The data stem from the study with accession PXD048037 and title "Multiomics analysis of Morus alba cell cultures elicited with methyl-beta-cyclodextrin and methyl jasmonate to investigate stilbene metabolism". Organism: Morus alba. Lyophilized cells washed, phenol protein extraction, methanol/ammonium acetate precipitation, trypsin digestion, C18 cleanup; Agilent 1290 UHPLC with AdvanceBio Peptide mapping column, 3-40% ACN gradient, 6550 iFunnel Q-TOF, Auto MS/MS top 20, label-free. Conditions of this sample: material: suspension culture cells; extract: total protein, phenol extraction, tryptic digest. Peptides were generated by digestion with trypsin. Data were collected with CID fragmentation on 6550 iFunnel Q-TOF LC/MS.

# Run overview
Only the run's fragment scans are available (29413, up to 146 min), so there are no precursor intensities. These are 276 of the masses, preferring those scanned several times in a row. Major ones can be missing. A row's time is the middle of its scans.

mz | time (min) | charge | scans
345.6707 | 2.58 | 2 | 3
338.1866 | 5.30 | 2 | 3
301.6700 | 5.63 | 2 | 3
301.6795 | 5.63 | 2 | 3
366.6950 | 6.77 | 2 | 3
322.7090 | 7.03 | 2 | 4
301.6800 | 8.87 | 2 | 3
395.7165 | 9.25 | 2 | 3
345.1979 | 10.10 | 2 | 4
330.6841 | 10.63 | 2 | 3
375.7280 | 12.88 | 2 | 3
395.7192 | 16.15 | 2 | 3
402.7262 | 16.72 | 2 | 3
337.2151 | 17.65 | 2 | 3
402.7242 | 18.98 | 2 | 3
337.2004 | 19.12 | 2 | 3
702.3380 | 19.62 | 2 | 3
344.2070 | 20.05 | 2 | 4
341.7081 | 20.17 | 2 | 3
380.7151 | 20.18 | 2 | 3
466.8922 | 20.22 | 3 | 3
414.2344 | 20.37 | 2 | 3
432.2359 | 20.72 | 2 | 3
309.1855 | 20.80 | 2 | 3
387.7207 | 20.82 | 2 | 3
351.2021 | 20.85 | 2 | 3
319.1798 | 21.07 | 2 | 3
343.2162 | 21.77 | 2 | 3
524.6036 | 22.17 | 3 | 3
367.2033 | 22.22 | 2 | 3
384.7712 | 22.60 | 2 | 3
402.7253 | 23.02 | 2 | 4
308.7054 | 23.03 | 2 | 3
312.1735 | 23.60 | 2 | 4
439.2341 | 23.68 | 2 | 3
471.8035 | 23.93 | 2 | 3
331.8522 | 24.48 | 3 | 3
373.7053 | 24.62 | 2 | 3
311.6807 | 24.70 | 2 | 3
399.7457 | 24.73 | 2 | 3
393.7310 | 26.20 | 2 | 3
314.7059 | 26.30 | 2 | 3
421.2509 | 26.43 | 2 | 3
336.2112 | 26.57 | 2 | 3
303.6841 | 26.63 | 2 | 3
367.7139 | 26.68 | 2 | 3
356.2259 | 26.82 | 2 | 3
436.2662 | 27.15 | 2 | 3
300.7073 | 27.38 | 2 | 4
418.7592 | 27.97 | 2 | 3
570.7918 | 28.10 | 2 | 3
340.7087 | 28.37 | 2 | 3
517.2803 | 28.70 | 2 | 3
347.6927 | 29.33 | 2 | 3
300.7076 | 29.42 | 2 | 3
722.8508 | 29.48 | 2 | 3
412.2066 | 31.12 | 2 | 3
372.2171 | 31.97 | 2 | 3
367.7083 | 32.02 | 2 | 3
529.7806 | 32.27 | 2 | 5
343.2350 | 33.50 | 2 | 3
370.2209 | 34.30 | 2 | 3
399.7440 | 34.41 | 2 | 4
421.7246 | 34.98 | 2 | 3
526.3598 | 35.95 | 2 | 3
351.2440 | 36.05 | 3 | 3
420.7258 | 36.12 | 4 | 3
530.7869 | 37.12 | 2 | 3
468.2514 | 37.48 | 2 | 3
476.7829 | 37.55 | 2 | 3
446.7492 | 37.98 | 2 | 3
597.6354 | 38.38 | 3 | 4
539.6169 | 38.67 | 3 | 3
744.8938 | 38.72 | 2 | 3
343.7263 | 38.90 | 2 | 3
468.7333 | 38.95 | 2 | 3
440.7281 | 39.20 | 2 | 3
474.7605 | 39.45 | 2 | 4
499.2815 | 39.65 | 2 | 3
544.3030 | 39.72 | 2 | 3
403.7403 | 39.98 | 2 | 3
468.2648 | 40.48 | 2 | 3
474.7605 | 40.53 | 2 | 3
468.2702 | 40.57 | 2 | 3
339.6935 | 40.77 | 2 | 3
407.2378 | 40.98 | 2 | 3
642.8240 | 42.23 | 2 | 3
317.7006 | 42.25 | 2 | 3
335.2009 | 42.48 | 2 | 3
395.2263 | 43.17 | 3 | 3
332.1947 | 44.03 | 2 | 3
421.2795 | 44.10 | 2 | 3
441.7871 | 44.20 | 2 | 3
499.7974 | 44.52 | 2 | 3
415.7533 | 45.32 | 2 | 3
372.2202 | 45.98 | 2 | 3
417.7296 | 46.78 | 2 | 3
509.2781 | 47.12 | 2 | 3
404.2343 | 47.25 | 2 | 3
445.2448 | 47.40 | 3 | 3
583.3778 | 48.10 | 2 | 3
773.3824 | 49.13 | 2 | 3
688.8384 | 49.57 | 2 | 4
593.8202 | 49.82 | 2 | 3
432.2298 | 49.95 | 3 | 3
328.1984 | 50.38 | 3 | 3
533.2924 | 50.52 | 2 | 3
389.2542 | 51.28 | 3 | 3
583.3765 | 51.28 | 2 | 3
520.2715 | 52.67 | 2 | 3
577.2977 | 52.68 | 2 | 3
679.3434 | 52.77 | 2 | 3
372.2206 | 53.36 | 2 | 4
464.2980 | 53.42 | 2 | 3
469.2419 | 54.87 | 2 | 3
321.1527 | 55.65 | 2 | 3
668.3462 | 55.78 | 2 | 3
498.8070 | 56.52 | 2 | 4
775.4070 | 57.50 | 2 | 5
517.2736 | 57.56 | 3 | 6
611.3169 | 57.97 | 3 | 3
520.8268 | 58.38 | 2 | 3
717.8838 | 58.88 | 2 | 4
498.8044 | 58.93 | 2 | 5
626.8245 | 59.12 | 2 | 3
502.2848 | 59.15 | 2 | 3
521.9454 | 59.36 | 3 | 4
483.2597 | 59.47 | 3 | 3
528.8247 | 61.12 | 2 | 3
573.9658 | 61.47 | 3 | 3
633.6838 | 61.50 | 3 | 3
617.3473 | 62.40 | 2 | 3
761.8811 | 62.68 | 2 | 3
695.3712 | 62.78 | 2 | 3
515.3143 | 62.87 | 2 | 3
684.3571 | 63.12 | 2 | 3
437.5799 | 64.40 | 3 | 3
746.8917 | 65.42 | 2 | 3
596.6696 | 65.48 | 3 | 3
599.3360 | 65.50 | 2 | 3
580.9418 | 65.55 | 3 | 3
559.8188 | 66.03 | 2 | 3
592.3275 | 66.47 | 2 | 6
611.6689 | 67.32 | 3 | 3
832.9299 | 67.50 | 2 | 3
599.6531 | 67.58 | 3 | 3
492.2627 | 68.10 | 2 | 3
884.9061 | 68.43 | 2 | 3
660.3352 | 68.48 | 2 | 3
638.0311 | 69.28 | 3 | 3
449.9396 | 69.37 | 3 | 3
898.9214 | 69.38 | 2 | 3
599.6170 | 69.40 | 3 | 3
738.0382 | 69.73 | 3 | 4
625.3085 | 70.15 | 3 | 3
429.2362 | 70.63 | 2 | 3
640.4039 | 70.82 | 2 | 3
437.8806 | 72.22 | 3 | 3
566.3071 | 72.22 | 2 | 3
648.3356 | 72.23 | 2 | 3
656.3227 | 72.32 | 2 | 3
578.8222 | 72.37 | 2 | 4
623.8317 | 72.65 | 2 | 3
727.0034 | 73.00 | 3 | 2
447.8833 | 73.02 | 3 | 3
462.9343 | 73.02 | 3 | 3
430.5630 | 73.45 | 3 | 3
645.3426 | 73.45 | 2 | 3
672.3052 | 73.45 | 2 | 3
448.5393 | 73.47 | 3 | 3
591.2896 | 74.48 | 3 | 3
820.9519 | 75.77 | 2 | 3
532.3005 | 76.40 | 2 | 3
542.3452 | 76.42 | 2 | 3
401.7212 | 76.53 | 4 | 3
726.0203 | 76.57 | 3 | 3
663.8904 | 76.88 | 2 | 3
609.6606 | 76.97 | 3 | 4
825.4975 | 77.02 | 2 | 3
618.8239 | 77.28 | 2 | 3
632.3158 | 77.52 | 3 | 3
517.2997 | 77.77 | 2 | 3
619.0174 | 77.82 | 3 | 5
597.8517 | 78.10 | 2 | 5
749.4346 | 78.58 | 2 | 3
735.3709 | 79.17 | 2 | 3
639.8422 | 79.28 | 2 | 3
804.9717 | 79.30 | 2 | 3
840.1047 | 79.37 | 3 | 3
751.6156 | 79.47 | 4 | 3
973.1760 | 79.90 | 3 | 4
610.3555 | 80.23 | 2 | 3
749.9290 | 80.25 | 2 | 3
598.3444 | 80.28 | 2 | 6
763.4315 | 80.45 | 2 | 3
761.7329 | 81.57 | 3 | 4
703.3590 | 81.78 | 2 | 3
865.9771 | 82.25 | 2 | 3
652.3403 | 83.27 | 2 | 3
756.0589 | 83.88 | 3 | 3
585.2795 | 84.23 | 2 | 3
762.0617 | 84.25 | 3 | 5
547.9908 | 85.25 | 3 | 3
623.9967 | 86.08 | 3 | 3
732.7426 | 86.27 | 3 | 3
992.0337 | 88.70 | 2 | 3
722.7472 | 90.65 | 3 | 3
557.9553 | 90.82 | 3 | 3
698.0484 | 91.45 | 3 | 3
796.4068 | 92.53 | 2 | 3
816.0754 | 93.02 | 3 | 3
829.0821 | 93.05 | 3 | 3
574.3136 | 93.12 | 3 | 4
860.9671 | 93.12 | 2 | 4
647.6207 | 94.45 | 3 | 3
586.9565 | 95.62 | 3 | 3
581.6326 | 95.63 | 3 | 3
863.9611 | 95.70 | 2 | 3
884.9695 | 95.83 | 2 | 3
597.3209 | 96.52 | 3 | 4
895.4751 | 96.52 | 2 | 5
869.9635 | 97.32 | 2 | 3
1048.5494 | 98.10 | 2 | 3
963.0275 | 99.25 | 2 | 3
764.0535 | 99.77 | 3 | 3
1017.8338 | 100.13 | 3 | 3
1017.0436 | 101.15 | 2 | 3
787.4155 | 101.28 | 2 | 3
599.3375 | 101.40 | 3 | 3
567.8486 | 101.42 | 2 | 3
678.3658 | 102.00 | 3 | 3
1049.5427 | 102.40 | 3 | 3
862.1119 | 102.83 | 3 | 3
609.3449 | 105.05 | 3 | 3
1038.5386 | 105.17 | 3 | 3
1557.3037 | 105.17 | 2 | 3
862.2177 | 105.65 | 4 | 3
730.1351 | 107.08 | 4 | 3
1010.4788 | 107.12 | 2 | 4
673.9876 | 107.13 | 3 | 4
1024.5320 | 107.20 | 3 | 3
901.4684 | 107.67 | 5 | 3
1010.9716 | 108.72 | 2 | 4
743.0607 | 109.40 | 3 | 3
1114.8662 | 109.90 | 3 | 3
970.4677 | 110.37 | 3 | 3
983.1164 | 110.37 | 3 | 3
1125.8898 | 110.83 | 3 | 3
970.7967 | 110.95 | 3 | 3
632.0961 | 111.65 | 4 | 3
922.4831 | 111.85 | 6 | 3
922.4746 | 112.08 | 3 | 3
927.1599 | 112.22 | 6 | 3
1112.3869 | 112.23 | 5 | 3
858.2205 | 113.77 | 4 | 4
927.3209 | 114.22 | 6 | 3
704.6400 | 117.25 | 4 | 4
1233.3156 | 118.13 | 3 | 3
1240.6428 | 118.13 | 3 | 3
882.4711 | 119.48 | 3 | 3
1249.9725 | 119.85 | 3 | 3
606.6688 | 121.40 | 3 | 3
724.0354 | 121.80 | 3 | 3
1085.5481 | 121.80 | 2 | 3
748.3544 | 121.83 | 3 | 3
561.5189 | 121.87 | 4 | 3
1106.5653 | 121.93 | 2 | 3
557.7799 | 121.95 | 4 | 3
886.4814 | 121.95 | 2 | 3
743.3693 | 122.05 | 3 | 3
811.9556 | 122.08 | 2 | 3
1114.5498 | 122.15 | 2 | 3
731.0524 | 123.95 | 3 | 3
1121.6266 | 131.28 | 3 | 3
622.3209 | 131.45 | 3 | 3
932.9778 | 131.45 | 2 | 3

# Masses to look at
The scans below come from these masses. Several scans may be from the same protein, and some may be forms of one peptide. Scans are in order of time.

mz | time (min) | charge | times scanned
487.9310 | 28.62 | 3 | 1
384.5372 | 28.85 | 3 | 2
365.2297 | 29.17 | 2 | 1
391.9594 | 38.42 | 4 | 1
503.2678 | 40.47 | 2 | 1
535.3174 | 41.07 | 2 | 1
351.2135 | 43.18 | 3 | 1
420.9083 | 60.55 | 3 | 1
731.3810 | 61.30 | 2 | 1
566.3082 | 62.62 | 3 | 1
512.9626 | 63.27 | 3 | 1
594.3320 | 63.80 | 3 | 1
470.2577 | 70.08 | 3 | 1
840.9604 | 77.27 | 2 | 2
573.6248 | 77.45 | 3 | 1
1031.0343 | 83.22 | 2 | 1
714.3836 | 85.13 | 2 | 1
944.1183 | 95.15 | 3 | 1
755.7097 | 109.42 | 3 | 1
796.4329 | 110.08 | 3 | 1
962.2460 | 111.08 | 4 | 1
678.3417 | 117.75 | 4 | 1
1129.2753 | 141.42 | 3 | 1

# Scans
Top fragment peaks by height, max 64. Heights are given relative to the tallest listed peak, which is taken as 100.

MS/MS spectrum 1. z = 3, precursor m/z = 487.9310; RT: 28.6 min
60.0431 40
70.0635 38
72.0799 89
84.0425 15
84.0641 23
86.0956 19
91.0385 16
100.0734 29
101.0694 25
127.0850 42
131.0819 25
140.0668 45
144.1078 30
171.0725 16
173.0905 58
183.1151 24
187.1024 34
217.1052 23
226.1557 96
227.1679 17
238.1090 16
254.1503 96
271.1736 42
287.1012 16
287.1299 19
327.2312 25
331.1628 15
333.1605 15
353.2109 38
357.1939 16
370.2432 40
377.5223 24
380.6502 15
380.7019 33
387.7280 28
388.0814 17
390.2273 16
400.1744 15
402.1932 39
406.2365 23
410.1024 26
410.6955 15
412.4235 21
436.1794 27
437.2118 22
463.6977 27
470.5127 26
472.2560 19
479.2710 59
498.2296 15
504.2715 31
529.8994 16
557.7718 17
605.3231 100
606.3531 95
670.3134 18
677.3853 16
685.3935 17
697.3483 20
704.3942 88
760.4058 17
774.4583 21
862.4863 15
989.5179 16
First choice: ATSAAAQSPAPPAPPK
Probability: 55%
Other candidates: something else (45%)
Matched peaks: y6 at 606.35, b2 at 173.09, imm S at 60.04, b5 at 402.19, imm P at 70.06, y8 2+ at 387.73, imm Q at 101.07, y8 at 774.46, b8-H2O at 670.31, y7 at 677.39, y10 at 989.52, imm Q-NH3 at 84.04, b4 at 331.16

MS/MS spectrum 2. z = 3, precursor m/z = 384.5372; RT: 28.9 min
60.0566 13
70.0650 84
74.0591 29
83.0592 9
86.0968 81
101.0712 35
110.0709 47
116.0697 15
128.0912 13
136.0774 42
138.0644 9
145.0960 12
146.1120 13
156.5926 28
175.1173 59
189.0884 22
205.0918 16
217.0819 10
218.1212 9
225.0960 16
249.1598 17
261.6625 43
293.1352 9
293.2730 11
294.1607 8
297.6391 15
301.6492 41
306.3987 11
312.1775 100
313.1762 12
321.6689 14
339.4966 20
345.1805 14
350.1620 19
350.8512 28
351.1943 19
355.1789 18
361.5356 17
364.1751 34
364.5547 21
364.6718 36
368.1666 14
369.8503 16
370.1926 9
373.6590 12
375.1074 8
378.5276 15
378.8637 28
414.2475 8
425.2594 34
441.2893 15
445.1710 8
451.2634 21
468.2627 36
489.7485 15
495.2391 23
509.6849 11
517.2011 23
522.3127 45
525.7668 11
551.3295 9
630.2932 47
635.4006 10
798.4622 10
First choice: TDHYLPIHR
Probability: 99%
Other candidates: none close
Matched peaks: y2 at 312.18, imm P at 70.07, imm L/I at 86.10, y1 at 175.12, imm H at 110.07, b5 at 630.29, y4 at 522.31, y4 2+ at 261.66, imm Y at 136.08, y7 2+ at 468.26, y3 at 425.26, b6 2+ at 364.18, a1 at 74.06, precursor-NH3 3+ at 378.86, y8 3+ at 350.85, y2 2+ at 156.59, b4 at 517.20, a2 at 189.09, precursor-H2O 3+ at 378.53, y5 at 635.40, y6 at 798.46, b2 at 217.08

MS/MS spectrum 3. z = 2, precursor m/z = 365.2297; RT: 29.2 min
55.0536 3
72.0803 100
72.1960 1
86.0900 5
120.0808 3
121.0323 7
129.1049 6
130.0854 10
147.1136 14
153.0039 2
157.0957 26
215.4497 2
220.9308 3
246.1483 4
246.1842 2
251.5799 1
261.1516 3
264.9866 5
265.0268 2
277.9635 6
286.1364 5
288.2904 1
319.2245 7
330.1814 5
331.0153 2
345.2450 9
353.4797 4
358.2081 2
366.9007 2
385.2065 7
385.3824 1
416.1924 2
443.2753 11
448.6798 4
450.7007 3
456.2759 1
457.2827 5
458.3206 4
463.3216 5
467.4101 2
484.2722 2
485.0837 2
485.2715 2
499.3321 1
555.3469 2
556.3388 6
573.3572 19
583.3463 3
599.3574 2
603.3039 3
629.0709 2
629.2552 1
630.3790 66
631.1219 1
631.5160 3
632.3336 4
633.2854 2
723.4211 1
First choice: VGDLVVK
Probability: 95%
Other candidates: none close
Matched peaks: imm V at 72.08, y6 at 630.38, b2 at 157.10, y5 at 573.36, y1 at 147.11, y1-NH3 at 130.09, y3 at 345.25, b4 at 385.21, y5-NH3 at 556.34, int. GDL at 286.14, b6 at 583.35, y5-H2O at 555.35, y2 at 246.18, b5 at 484.27, a5 at 456.28

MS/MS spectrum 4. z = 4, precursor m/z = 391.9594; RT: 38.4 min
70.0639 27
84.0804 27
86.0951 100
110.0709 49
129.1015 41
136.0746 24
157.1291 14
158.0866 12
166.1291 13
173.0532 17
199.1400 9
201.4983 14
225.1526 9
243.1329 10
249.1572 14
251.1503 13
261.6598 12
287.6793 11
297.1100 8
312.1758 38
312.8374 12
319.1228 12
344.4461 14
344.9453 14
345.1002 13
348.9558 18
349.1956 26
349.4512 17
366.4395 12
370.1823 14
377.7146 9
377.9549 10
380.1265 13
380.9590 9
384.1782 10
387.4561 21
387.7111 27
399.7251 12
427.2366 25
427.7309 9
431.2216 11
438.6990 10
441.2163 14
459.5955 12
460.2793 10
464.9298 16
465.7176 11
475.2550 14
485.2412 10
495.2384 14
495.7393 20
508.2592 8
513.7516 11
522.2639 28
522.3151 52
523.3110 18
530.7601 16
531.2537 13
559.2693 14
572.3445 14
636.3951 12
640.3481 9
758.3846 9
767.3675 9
Compared with scan 2, this peptide measures about 413.22 Da heavier. Shared peaks include scan 2's y2, y4 and y4 2+.
First choice: GDLKTDHYLPIHR
Probability: 95%
Other candidates: none close
Matched peaks: imm L/I at 86.10, y4 at 522.32, imm H at 110.07, y2 at 312.18, b9 2+ at 522.26, imm P at 70.06, imm K-NH3 at 84.08, precursor-NH3 4+ at 387.71, y10 3+ at 427.24, imm Y at 136.07, precursor-H2O 4+ at 387.46, b2 at 173.05, y11 3+ at 464.93, int. IH at 251.15, y4 2+ at 261.66, b9-NH3 2+ at 513.75, b8 2+ at 465.72, y10 2+ at 640.35, b7 at 767.37

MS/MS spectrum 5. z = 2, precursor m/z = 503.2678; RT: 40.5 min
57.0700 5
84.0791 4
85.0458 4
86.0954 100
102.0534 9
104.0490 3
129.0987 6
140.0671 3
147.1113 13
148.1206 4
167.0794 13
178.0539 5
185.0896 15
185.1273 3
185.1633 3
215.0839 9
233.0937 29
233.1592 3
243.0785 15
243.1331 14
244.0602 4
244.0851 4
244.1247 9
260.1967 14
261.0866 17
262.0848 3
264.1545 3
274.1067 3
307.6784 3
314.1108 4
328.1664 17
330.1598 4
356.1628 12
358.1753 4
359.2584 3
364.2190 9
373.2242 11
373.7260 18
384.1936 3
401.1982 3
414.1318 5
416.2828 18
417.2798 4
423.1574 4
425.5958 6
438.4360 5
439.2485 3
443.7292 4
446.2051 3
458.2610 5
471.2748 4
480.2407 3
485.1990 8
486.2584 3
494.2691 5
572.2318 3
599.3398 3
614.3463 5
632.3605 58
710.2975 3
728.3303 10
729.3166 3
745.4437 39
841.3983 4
First choice: EMIESGVIK
Probability: 99%
Other candidates: none close
Matched peaks: imm L/I at 86.10, y6 at 632.36, y7 at 745.44, a2 at 233.09, y4 at 416.28, b2 at 261.09, b2-H2O at 243.08, int. IE at 243.13, y2 at 260.20, y1 at 147.11, b3-H2O at 356.16, y7 2+ at 373.22, b7-H2O at 728.33, a1 at 102.05, y7-H2O 2+ at 364.22, b4-H2O at 485.20, precursor-H2O 2+ at 494.27, y6-H2O at 614.35, b8-H2O at 841.40, imm K-NH3 at 84.08, b5-H2O at 572.23, y3 at 359.26, y6-H2O 2+ at 307.68

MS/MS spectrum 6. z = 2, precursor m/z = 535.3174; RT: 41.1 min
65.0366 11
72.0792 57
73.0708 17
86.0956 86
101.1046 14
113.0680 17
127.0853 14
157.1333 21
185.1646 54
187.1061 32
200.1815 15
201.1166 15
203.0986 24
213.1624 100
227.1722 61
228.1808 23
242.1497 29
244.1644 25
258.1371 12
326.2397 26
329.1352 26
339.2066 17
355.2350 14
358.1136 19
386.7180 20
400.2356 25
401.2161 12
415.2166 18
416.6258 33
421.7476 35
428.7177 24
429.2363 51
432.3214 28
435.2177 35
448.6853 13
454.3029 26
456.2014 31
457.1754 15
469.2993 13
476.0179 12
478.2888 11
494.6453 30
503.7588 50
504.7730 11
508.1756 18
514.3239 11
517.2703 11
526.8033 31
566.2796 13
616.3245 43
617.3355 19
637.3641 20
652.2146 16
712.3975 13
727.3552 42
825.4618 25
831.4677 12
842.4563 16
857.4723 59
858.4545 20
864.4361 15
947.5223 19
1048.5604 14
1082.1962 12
First choice: VLIQPESVGK
Probability: 75%
Other candidates: something else (25%)
Matched peaks: b2 at 213.16, imm L/I at 86.10, y8 at 857.47, imm V at 72.08, a2 at 185.16, y8 2+ at 429.24, y6 at 616.32, y7-NH3 at 727.36, y2-NH3 at 187.11, precursor-NH3 2+ at 526.80, b4 at 454.30, b3 at 326.24, int. LIQ at 355.24

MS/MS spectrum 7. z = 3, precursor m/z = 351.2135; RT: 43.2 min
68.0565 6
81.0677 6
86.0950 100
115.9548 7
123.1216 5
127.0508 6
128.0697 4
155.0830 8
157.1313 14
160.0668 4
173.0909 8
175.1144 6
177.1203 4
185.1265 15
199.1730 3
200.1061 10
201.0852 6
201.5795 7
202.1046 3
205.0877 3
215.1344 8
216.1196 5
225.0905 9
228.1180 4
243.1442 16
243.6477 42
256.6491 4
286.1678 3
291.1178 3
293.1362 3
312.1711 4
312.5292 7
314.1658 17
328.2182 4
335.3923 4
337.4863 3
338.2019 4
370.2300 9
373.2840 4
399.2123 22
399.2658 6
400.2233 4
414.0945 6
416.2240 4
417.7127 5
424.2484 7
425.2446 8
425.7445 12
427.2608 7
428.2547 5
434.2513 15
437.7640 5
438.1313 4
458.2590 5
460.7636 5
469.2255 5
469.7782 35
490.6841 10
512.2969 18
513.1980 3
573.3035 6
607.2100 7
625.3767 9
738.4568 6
First choice: IAEILISHR
Probability: 99%
Other candidates: none close
Matched peaks: imm L/I at 86.10, y8 2+ at 469.78, y3 at 399.21, y4 at 512.30, b3 at 314.17, y7 2+ at 434.25, b2 at 185.13, a2 at 157.13, y7-NH3 2+ at 425.74, y3 2+ at 200.11, y5 at 625.38, int. AE-CO at 173.09, y7-H2O 2+ at 425.24, b4 at 427.26, int. AE at 201.09, y6 at 738.46, y1 at 175.11, y8-H2O 2+ at 460.76, y4 2+ at 256.65, y2 at 312.17

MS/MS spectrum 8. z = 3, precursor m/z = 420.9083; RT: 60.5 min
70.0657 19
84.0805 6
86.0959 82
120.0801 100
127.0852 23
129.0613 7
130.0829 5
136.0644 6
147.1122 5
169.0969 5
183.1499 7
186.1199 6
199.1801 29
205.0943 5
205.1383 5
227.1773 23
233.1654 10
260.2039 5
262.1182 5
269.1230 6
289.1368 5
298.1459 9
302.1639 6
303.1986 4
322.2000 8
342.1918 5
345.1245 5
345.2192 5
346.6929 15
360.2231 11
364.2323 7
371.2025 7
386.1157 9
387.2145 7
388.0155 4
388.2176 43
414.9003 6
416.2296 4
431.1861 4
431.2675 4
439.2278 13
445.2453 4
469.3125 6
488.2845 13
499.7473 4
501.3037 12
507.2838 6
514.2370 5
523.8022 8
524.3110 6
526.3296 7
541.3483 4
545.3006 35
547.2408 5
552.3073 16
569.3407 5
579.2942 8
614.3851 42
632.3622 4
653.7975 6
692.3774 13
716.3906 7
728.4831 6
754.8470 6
First choice: GGK[+43.0058]IGLFGGAGVGK
Probability: 70%
Other candidates: [+43.0058]-GGKIGLFGGAGVGK (15%); something else (15%)
Same sequence; the site is what is uncertain.
Matched peaks under the best match: imm F at 120.08, imm L/I at 86.10, y7 at 545.30, b6-NH3 at 552.31, y8 2+ at 346.69, b5-NH3 at 439.23, y6 at 488.28, y8 at 692.38, y4 at 360.22, b8 2+ at 387.21, b3-NH3 at 269.12, precursor-H2O 3+ at 414.90, imm K-NH3 at 84.08, int. FGG at 262.12, y1 at 147.11, b6 at 569.34, a6 at 541.35, y3 at 303.20, y5 at 431.27

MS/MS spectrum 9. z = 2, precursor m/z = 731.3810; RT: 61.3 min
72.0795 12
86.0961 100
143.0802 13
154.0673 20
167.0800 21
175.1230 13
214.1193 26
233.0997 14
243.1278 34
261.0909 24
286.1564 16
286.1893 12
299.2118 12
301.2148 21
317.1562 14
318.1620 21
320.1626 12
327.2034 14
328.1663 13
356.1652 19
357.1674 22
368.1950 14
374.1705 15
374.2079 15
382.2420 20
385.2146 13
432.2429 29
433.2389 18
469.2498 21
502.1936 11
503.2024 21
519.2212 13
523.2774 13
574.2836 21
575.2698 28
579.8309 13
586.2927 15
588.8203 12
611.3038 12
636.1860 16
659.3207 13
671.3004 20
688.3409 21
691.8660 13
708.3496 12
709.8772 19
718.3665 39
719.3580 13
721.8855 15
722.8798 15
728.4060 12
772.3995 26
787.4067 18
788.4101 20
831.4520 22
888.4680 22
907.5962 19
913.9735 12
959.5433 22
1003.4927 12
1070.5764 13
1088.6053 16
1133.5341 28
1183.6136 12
First choice: EMIESGVIK[+43.0058]LGDK
Probability: 30%
Other candidates: something else (70%)
Matched peaks: imm L/I at 86.10, y4 at 432.24, b2 at 261.09, y9 at 959.54, b3-H2O at 356.17, y10 at 1088.61, precursor-NH3 2+ at 722.88, b3 at 374.17, a2 at 233.10, y10-H2O at 1070.58, b11-NH3 at 1183.61, imm V at 72.08

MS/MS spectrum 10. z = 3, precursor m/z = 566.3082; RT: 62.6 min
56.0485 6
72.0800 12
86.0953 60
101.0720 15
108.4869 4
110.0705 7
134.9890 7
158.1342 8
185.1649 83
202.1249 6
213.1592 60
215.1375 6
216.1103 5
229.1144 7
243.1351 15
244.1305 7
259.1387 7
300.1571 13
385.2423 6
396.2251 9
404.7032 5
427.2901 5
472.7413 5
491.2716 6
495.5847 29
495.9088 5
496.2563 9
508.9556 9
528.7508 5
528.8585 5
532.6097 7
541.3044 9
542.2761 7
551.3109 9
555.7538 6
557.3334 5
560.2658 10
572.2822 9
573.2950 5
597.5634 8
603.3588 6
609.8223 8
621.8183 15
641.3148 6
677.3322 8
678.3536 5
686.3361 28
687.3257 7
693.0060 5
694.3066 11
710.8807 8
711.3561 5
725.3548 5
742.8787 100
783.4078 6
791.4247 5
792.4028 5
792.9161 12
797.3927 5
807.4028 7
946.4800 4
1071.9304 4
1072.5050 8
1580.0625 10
First choice: LVLEVAQHLGESM[+15.9949]VR
Probability: 99%
Other candidates: none close
Matched peaks: y13 2+ at 742.88, a2 at 185.16, b2 at 213.16, imm L/I at 86.10, y13 3+ at 495.58, y12 2+ at 686.34, y11 2+ at 621.82, imm Q at 101.07, int. LE at 243.14, int. EVA at 300.16, imm V at 72.08, y6 at 694.31, y10 2+ at 572.28, y13-CH4SO 2+ at 710.88, y9 at 1072.51, y12-H2O 2+ at 677.33, imm H at 110.07, y7 at 807.40, y14-H2O 2+ at 783.41, int. LE-CO at 215.14, y8 2+ at 472.74, y14 2+ at 792.40, y5-CH4SO at 573.30

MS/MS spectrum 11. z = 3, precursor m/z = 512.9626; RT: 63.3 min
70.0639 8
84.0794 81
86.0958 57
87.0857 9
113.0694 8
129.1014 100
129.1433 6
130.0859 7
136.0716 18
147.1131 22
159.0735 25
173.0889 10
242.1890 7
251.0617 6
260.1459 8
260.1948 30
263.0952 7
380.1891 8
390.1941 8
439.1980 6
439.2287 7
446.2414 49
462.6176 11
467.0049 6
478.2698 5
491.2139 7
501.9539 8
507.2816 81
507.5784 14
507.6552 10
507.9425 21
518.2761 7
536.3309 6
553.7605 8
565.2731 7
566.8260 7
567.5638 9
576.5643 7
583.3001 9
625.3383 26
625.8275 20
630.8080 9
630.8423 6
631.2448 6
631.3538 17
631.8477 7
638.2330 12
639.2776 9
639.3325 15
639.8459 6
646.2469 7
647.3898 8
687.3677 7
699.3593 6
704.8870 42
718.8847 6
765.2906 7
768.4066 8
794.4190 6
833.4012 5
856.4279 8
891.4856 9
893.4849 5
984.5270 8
First choice: KFELKPEEYILK
Probability: 99%
Other candidates: none close
Matched peaks: y1-H2O at 129.10, imm K-NH3 at 84.08, precursor-NH3 3+ at 507.28, imm L/I at 86.10, y7 2+ at 446.24, y11 2+ at 704.89, y2 at 260.19, y1 at 147.11, y10 2+ at 631.35, b10 2+ at 639.33, y7 at 891.49, imm P at 70.06, y9 2+ at 566.83, y1-NH3 at 130.09, b11-NH3 2+ at 687.37, y6 at 794.42, y4 at 536.33

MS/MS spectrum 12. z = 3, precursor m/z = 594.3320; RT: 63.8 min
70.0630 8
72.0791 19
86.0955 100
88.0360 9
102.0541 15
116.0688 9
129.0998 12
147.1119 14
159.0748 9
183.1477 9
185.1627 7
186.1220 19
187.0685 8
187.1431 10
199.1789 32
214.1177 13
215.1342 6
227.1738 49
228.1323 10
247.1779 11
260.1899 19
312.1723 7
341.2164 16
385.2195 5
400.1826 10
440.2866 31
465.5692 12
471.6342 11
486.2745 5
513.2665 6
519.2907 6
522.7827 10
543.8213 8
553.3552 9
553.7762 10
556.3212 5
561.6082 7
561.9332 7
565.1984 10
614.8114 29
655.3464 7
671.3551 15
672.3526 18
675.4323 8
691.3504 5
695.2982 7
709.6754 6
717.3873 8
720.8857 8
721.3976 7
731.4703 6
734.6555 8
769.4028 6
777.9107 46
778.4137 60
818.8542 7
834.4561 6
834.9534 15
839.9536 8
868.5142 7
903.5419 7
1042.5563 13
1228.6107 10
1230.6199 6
First choice: no reliable match

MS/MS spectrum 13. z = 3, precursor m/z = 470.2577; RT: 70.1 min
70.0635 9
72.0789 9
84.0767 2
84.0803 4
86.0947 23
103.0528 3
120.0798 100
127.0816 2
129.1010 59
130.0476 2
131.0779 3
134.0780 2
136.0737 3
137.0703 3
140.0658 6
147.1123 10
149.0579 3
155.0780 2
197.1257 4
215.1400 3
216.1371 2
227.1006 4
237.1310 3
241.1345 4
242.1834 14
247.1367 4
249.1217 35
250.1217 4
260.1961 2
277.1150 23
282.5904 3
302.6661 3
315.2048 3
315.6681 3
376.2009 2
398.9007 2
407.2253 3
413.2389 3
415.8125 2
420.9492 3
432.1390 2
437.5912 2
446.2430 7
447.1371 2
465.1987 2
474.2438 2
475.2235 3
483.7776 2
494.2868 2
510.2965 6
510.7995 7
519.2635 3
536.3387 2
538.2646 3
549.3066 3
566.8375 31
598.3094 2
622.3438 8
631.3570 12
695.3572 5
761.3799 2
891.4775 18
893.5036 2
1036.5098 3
Against scan 11, this peptide measures about 128.11 Da lighter. The peaks in common include scan 11's y1, y2, y4, y7, y7 2+, y9 2+ and y10 2+.
First choice: FELKPEEYILK
Probability: 90%
Other candidates: none close
Matched peaks: imm F at 120.08, y1-H2O at 129.10, a2 at 249.12, y9 2+ at 566.84, imm L/I at 86.09, b2 at 277.12, y7 at 891.48, y2-H2O at 242.18, y10 2+ at 631.36, y1 at 147.11, imm P at 70.06, y10-H2O 2+ at 622.34, y7 2+ at 446.24, y8 2+ 13C at 510.80, y8 2+ at 510.30, imm K-NH3 at 84.08, int. PE at 227.10, imm Y at 136.07, b8 at 1036.51, y4 at 536.34, y2 at 260.20

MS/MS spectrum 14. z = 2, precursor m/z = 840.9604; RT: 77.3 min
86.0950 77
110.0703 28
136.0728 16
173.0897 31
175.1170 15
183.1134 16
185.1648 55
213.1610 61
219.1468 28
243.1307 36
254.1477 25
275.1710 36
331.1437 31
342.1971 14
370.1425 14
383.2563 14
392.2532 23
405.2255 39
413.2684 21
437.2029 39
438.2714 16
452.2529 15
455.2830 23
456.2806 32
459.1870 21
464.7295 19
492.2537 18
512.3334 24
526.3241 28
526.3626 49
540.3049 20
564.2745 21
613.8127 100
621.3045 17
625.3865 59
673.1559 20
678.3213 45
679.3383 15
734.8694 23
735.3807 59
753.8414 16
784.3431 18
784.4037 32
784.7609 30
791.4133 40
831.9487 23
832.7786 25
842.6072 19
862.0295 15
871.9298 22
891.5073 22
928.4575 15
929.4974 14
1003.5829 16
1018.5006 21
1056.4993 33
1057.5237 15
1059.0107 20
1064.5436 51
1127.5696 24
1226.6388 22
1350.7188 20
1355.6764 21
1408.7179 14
Relative to scan 10, this peptide measures about 16.00 Da lighter. Shared peaks include that scan's b2. Shifted by that mass, divided by the ion's charge: that scan's y6 to 678.32, y7 to 791.41, y9 to 1056.50, y10 2+ to 564.27, y11 2+ to 613.81.
First choice: LVLEVAQHLGESMVR
Probability: 99%
Other candidates: none close
Matched peaks: y11 2+ at 613.81, imm L/I at 86.10, b2 at 213.16, b6 at 625.39, a2 at 185.16, y6 at 678.32, y7 at 791.41, y3 at 405.23, int. LE at 243.13, y9 at 1056.50, y14 2+ at 784.40, imm H at 110.07, y10 at 1127.57, y13 2+ at 734.87, b4 at 455.28, precursor-H2O 2+ at 831.95, y11 at 1226.64, y10 2+ at 564.27, y12 at 1355.68, y8 2+ at 464.73, y4 at 492.25, y5 at 621.30, b9 at 1003.58, y8 at 928.46, y1 at 175.12, int. VLE at 342.20

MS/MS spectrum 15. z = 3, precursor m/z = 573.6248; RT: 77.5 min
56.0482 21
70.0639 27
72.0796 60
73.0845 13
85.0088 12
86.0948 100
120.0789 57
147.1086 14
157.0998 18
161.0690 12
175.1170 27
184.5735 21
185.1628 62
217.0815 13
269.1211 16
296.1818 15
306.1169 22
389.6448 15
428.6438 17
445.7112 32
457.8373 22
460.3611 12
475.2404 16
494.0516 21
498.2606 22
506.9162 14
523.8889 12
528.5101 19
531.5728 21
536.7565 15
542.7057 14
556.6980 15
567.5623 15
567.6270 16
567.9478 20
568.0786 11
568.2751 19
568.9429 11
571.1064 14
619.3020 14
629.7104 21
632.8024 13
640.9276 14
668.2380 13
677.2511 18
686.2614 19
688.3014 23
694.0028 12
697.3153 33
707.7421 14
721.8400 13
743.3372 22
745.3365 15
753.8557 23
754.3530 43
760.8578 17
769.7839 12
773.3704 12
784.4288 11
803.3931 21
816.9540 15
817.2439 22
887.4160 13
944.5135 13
First choice: LVLEVAQHLGESMVR, carrying a calcium ion in place of two protons (+37.947 Da) at an undetermined site
Probability: 25%
Other candidates: something else (75%)
Matched peaks: imm L/I at 86.09, a2 at 185.16, imm V at 72.08, y12 2+ at 697.32, y1 at 175.12, y12-H2O 2+ at 688.30, y13 2+ at 753.86, y14 2+ at 803.39, precursor-NH3 3+ at 567.95, precursor-H2O 3+ at 567.63, y4-NH3 at 475.24, y13-NH3 2+ at 745.34, imm V 13C at 73.08

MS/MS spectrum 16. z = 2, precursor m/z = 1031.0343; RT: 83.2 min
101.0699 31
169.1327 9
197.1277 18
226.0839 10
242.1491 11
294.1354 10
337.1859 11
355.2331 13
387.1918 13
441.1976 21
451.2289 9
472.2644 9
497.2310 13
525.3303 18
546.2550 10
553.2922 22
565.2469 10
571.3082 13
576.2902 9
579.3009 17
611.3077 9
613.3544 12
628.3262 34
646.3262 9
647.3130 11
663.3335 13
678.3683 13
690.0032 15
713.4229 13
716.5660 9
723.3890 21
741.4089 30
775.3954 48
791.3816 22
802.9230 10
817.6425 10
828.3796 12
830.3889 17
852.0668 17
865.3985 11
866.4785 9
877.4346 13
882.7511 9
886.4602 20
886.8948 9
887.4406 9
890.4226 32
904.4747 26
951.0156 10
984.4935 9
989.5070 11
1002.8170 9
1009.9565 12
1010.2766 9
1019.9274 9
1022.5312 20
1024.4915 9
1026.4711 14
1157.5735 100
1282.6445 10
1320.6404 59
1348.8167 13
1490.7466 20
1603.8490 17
First choice: QISELGIYPAVDPLDSTSR
Probability: 99%
Other candidates: none close
Matched peaks: y11 at 1157.57, y12 at 1320.64, y7 at 775.40, b6 at 628.33, y8 at 890.42, a1 at 101.07, b7 at 741.41, b8 at 904.47, b5-H2O at 553.29, b4-NH3 at 441.20, b8-H2O at 886.46, precursor-NH3 2+ at 1022.53, y14 at 1490.75, y15 at 1603.85, y11 2+ at 579.30, b5 at 571.31, a7 at 713.42, b2 at 242.15, y9 at 989.51, y5 at 565.25, b6-NH3 at 611.31, b9-NH3 at 984.49, b8-NH3 at 887.44

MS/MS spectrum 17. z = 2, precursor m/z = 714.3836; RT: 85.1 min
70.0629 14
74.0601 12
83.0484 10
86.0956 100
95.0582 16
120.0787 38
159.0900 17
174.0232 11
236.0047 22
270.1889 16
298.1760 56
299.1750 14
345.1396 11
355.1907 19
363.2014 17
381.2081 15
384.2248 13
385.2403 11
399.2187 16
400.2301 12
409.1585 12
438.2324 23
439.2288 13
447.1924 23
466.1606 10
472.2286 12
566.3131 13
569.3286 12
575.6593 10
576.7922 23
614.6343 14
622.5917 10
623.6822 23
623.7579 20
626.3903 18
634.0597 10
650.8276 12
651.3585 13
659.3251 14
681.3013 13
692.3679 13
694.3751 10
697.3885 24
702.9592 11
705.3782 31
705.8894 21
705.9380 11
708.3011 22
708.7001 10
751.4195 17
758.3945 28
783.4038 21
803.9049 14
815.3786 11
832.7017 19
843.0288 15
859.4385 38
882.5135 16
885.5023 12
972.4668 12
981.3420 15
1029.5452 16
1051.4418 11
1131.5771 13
First choice: [+27.9949]-VGLTGLTVAEHFR
Probability: 40%
Other candidates: something else (60%)
Matched peaks: imm L/I at 86.10, b3 at 298.18, imm F at 120.08, y7 at 859.44, precursor-H2O 2+ at 705.38, y6 at 758.39, b5-H2O at 438.23, y9 at 1029.55, b4 at 399.22, y5 at 659.33, b6 at 569.33, imm T at 74.06

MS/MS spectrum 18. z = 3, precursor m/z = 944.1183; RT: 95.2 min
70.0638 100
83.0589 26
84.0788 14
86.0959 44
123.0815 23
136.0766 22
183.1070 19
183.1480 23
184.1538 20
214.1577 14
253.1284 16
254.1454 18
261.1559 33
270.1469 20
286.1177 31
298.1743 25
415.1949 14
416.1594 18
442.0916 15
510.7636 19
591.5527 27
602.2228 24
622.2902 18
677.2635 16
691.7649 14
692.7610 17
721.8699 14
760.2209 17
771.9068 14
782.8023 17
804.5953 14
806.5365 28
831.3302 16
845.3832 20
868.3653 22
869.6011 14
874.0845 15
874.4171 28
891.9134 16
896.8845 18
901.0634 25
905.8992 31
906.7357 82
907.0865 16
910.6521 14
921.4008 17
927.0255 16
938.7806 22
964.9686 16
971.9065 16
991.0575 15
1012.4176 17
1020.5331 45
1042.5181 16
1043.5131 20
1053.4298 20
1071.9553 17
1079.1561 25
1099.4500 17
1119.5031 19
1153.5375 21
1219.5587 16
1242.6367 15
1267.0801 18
First choice: not identified

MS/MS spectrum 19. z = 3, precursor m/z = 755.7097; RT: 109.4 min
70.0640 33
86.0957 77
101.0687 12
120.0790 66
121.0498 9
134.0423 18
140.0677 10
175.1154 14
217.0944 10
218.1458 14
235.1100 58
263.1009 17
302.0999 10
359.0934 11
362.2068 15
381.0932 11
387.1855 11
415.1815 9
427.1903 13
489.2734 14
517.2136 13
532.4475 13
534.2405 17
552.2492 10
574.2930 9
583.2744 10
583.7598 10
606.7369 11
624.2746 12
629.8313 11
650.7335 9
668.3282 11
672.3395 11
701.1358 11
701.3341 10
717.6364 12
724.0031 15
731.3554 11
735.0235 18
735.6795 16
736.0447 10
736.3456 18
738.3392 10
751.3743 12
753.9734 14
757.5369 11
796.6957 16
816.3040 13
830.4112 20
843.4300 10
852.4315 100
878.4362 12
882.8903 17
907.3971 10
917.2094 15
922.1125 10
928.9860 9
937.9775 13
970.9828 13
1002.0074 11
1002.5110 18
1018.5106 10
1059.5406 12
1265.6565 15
First choice: FDEGLPPILTALEVQDNSIR with a potassium ion in place of a proton (+37.956 Da) (unlocalised)
Probability: 25%
Other candidates: something else (75%)
Matched peaks: y15 2+ at 852.43, imm L/I at 86.10, imm F at 120.08, a2 at 235.11, imm P at 70.06, y18 2+ 13C at 1002.51, b2 at 263.10, y1 at 175.12, y4 at 489.27, imm Q at 101.07, y18 2+ at 1002.01, b7-H2O at 738.34, y15-H2O 2+ at 843.43, int. DEGL at 415.18, y17-NH3 2+ at 928.99

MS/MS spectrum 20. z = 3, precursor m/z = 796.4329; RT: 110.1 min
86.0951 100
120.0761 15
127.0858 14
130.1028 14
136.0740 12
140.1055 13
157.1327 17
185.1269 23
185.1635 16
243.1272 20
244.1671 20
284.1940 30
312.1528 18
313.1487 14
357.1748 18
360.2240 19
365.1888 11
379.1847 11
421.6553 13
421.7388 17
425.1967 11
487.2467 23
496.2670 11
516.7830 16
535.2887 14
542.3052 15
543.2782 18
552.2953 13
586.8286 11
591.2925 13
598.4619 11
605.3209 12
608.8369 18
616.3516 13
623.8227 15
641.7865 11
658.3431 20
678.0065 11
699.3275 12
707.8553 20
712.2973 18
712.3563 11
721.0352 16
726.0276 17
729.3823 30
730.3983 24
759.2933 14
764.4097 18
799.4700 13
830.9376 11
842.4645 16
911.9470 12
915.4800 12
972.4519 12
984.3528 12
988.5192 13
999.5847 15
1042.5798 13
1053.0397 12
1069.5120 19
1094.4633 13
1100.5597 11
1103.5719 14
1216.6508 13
First choice: AIVEQYGQTIIESLLAK[+43.0058]DQPK
Probability: 90%
Other candidates: none close
Matched peaks: imm L/I at 86.10, y6 at 729.38, b3 at 284.19, b2 at 185.13, y4 at 487.25, y5 at 658.34, int. VEQ at 357.17, a2 at 157.13, y7 2+ at 421.74, y7 at 842.46, b10 at 1103.57, y9 at 1042.58, b11 at 1216.65, y16-NH3 2+ at 915.48, imm Y at 136.07, y6-NH3 at 712.36

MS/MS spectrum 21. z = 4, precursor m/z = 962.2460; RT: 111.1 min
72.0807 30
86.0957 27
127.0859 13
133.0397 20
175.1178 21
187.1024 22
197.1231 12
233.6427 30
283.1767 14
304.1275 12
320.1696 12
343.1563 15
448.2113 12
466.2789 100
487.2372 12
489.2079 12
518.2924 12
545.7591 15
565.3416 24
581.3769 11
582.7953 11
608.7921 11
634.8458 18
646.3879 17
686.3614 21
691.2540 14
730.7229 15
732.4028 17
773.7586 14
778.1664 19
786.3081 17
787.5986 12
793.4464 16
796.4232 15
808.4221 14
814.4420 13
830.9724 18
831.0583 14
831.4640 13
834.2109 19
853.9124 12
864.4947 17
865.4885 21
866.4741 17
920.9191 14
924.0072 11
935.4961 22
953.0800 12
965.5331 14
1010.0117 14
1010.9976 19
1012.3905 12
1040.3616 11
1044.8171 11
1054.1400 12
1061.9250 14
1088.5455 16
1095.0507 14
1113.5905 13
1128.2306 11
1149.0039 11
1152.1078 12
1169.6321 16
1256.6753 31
First choice: KFELKPEEYILK[+43.0058]VGEGDVAQC[+57.0215]ISGFTALDVPPPR
Probability: 35%
Other candidates: something else (65%)
Matched peaks: y4 at 466.28, y12 at 1256.68, y4 2+ at 233.64, imm V at 72.08, imm L/I at 86.10, y5 at 565.34, y1 at 175.12, b13 2+ at 830.97, b5 at 646.39, y8 at 864.49, y11 at 1169.63, y7 at 793.45, y9 at 965.53, b17 2+ at 1010.01, y5 2+ at 283.18, int. QC[+57.0215]IS at 489.21, b4 at 518.29, b9 2+ at 582.80, b15 2+ at 924.01

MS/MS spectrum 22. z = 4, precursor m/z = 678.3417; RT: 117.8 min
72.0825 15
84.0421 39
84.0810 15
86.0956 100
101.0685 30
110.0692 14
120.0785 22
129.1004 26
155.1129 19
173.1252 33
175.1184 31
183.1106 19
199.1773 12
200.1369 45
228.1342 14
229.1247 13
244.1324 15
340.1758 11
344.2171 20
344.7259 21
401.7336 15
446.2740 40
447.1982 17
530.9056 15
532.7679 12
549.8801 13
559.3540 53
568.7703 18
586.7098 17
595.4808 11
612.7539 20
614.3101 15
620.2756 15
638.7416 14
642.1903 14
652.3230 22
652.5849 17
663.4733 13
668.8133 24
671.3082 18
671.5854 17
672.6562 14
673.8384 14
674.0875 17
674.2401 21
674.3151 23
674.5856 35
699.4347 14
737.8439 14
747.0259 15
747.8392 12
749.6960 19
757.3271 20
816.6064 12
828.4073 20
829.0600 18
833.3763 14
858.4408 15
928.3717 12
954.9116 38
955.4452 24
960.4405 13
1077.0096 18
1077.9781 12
First choice: no peptide assigned

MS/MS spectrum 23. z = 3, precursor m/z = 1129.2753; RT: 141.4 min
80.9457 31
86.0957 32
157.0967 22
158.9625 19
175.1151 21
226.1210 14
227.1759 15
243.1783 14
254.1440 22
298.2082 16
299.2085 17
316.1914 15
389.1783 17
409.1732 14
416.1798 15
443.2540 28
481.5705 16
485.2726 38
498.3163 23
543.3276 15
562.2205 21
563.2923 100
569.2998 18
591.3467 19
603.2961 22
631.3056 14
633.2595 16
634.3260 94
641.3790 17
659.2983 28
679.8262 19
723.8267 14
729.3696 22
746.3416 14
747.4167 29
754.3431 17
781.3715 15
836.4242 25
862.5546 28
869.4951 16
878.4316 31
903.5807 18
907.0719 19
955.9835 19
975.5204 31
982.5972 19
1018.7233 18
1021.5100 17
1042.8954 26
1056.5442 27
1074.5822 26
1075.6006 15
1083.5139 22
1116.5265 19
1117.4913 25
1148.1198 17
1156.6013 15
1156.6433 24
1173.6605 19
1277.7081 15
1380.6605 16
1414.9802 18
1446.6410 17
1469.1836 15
First choice: EAPSFVEQATEQQILVTGIK[+43.0058]VVDLLAPYQR
Probability: 40%
Other candidates: something else (60%)
Matched peaks: y4 at 563.29, y5 at 634.33, int. K[+43.0058]VVD at 485.27, imm L/I at 86.10, y8 at 975.52, y6 at 747.42, y9 at 1074.58, y10-NH3 at 1156.64, y1 at 175.12, y10 at 1173.66, int. PYQ at 389.18, int. LLA at 298.21, b21 2+ at 1156.60, b6 at 631.31

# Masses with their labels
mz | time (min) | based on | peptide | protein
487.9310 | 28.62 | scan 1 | ATSAAAQSPAPPAPPK (uncertain) | ATP synthase subunit beta (W9R2H6), if the peptide is right
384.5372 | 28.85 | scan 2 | TDHYLPIHR | ATP synthase subunit beta (W9R2H6)
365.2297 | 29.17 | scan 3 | VGDLVVK | Aspartic proteinase (W9RRG4)
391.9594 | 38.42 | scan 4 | GDLKTDHYLPIHR | ATP synthase subunit beta (W9R2H6)
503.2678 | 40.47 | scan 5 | EMIESGVIK | ATP synthase subunit beta (W9R2H6)
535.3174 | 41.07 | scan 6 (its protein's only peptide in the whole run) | VLIQPESVGK (uncertain) | Reticuline oxidase-like protein (W9R7I0), if the peptide is right (rests on one peptide)
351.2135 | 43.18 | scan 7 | IAEILISHR | 26S proteasome non-ATPase regulatory subunit 10 (W9RCP0)
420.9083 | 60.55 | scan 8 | GGK[+43.0058]IGLFGGAGVGK (site uncertain) | ATP synthase subunit beta (W9R2H6)
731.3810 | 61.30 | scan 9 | EMIESGVIK[+43.0058]LGDK (only a guess) | ATP synthase subunit beta (W9R2H6), if the peptide is right
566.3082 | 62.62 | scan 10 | LVLEVAQHLGESM[+15.9949]VR | ATP synthase subunit beta (W9R2H6)
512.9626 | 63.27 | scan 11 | KFELKPEEYILK | Aspartic proteinase (W9RRG4)
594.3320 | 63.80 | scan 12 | unknown | -
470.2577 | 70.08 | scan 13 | FELKPEEYILK | Aspartic proteinase (W9RRG4)
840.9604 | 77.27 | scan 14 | LVLEVAQHLGESMVR | ATP synthase subunit beta (W9R2H6)
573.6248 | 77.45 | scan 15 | LVLEVAQHLGESMVR with a calcium ion in place of two protons (+37.947 Da) (unlocalised) (only a guess) | ATP synthase subunit beta (W9R2H6), if the peptide is right
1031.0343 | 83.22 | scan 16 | QISELGIYPAVDPLDSTSR | ATP synthase subunit beta (W9R2H6)
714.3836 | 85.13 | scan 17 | [+27.9949]-VGLTGLTVAEHFR (only a guess) | ATP synthase subunit beta (W9R2H6), if the peptide is right
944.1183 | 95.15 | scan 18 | unknown | -
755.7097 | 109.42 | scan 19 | FDEGLPPILTALEVQDNSIR + a potassium ion in place of a proton (+37.956 Da) (site open) (only a guess) | ATP synthase subunit beta (W9R2H6), if the peptide is right
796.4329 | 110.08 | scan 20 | AIVEQYGQTIIESLLAK[+43.0058]DQPK | Aspartic proteinase (W9RRG4)
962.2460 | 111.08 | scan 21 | KFELKPEEYILK[+43.0058]VGEGDVAQC[+57.0215]ISGFTALDVPPPR (only a guess) | Aspartic proteinase (W9RRG4), if the peptide is right
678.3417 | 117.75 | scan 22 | unknown | -
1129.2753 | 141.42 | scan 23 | EAPSFVEQATEQQILVTGIK[+43.0058]VVDLLAPYQR (only a guess) | ATP synthase subunit beta (W9R2H6), if the peptide is right

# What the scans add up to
- Scans 2, 4, 5, 8, 10, 14 and 16: 6 peptides of ATP synthase subunit beta (L484_025862, W9R2H6, Morus notabilis). These scans cover residues 119-133, 180-192, 223-236, 273-281 and 414-432 of its 555 residues. Scans 1, 9, 15, 17, 19 and 23 may belong here too.
- Scans 3, 11, 13 and 20: 4 peptides of Aspartic proteinase (L484_008067, W9RRG4, Morus notabilis). These scans cover residues 168-174, 327-347 and 450-461 of its 514 residues. Scan 21 may belong here too.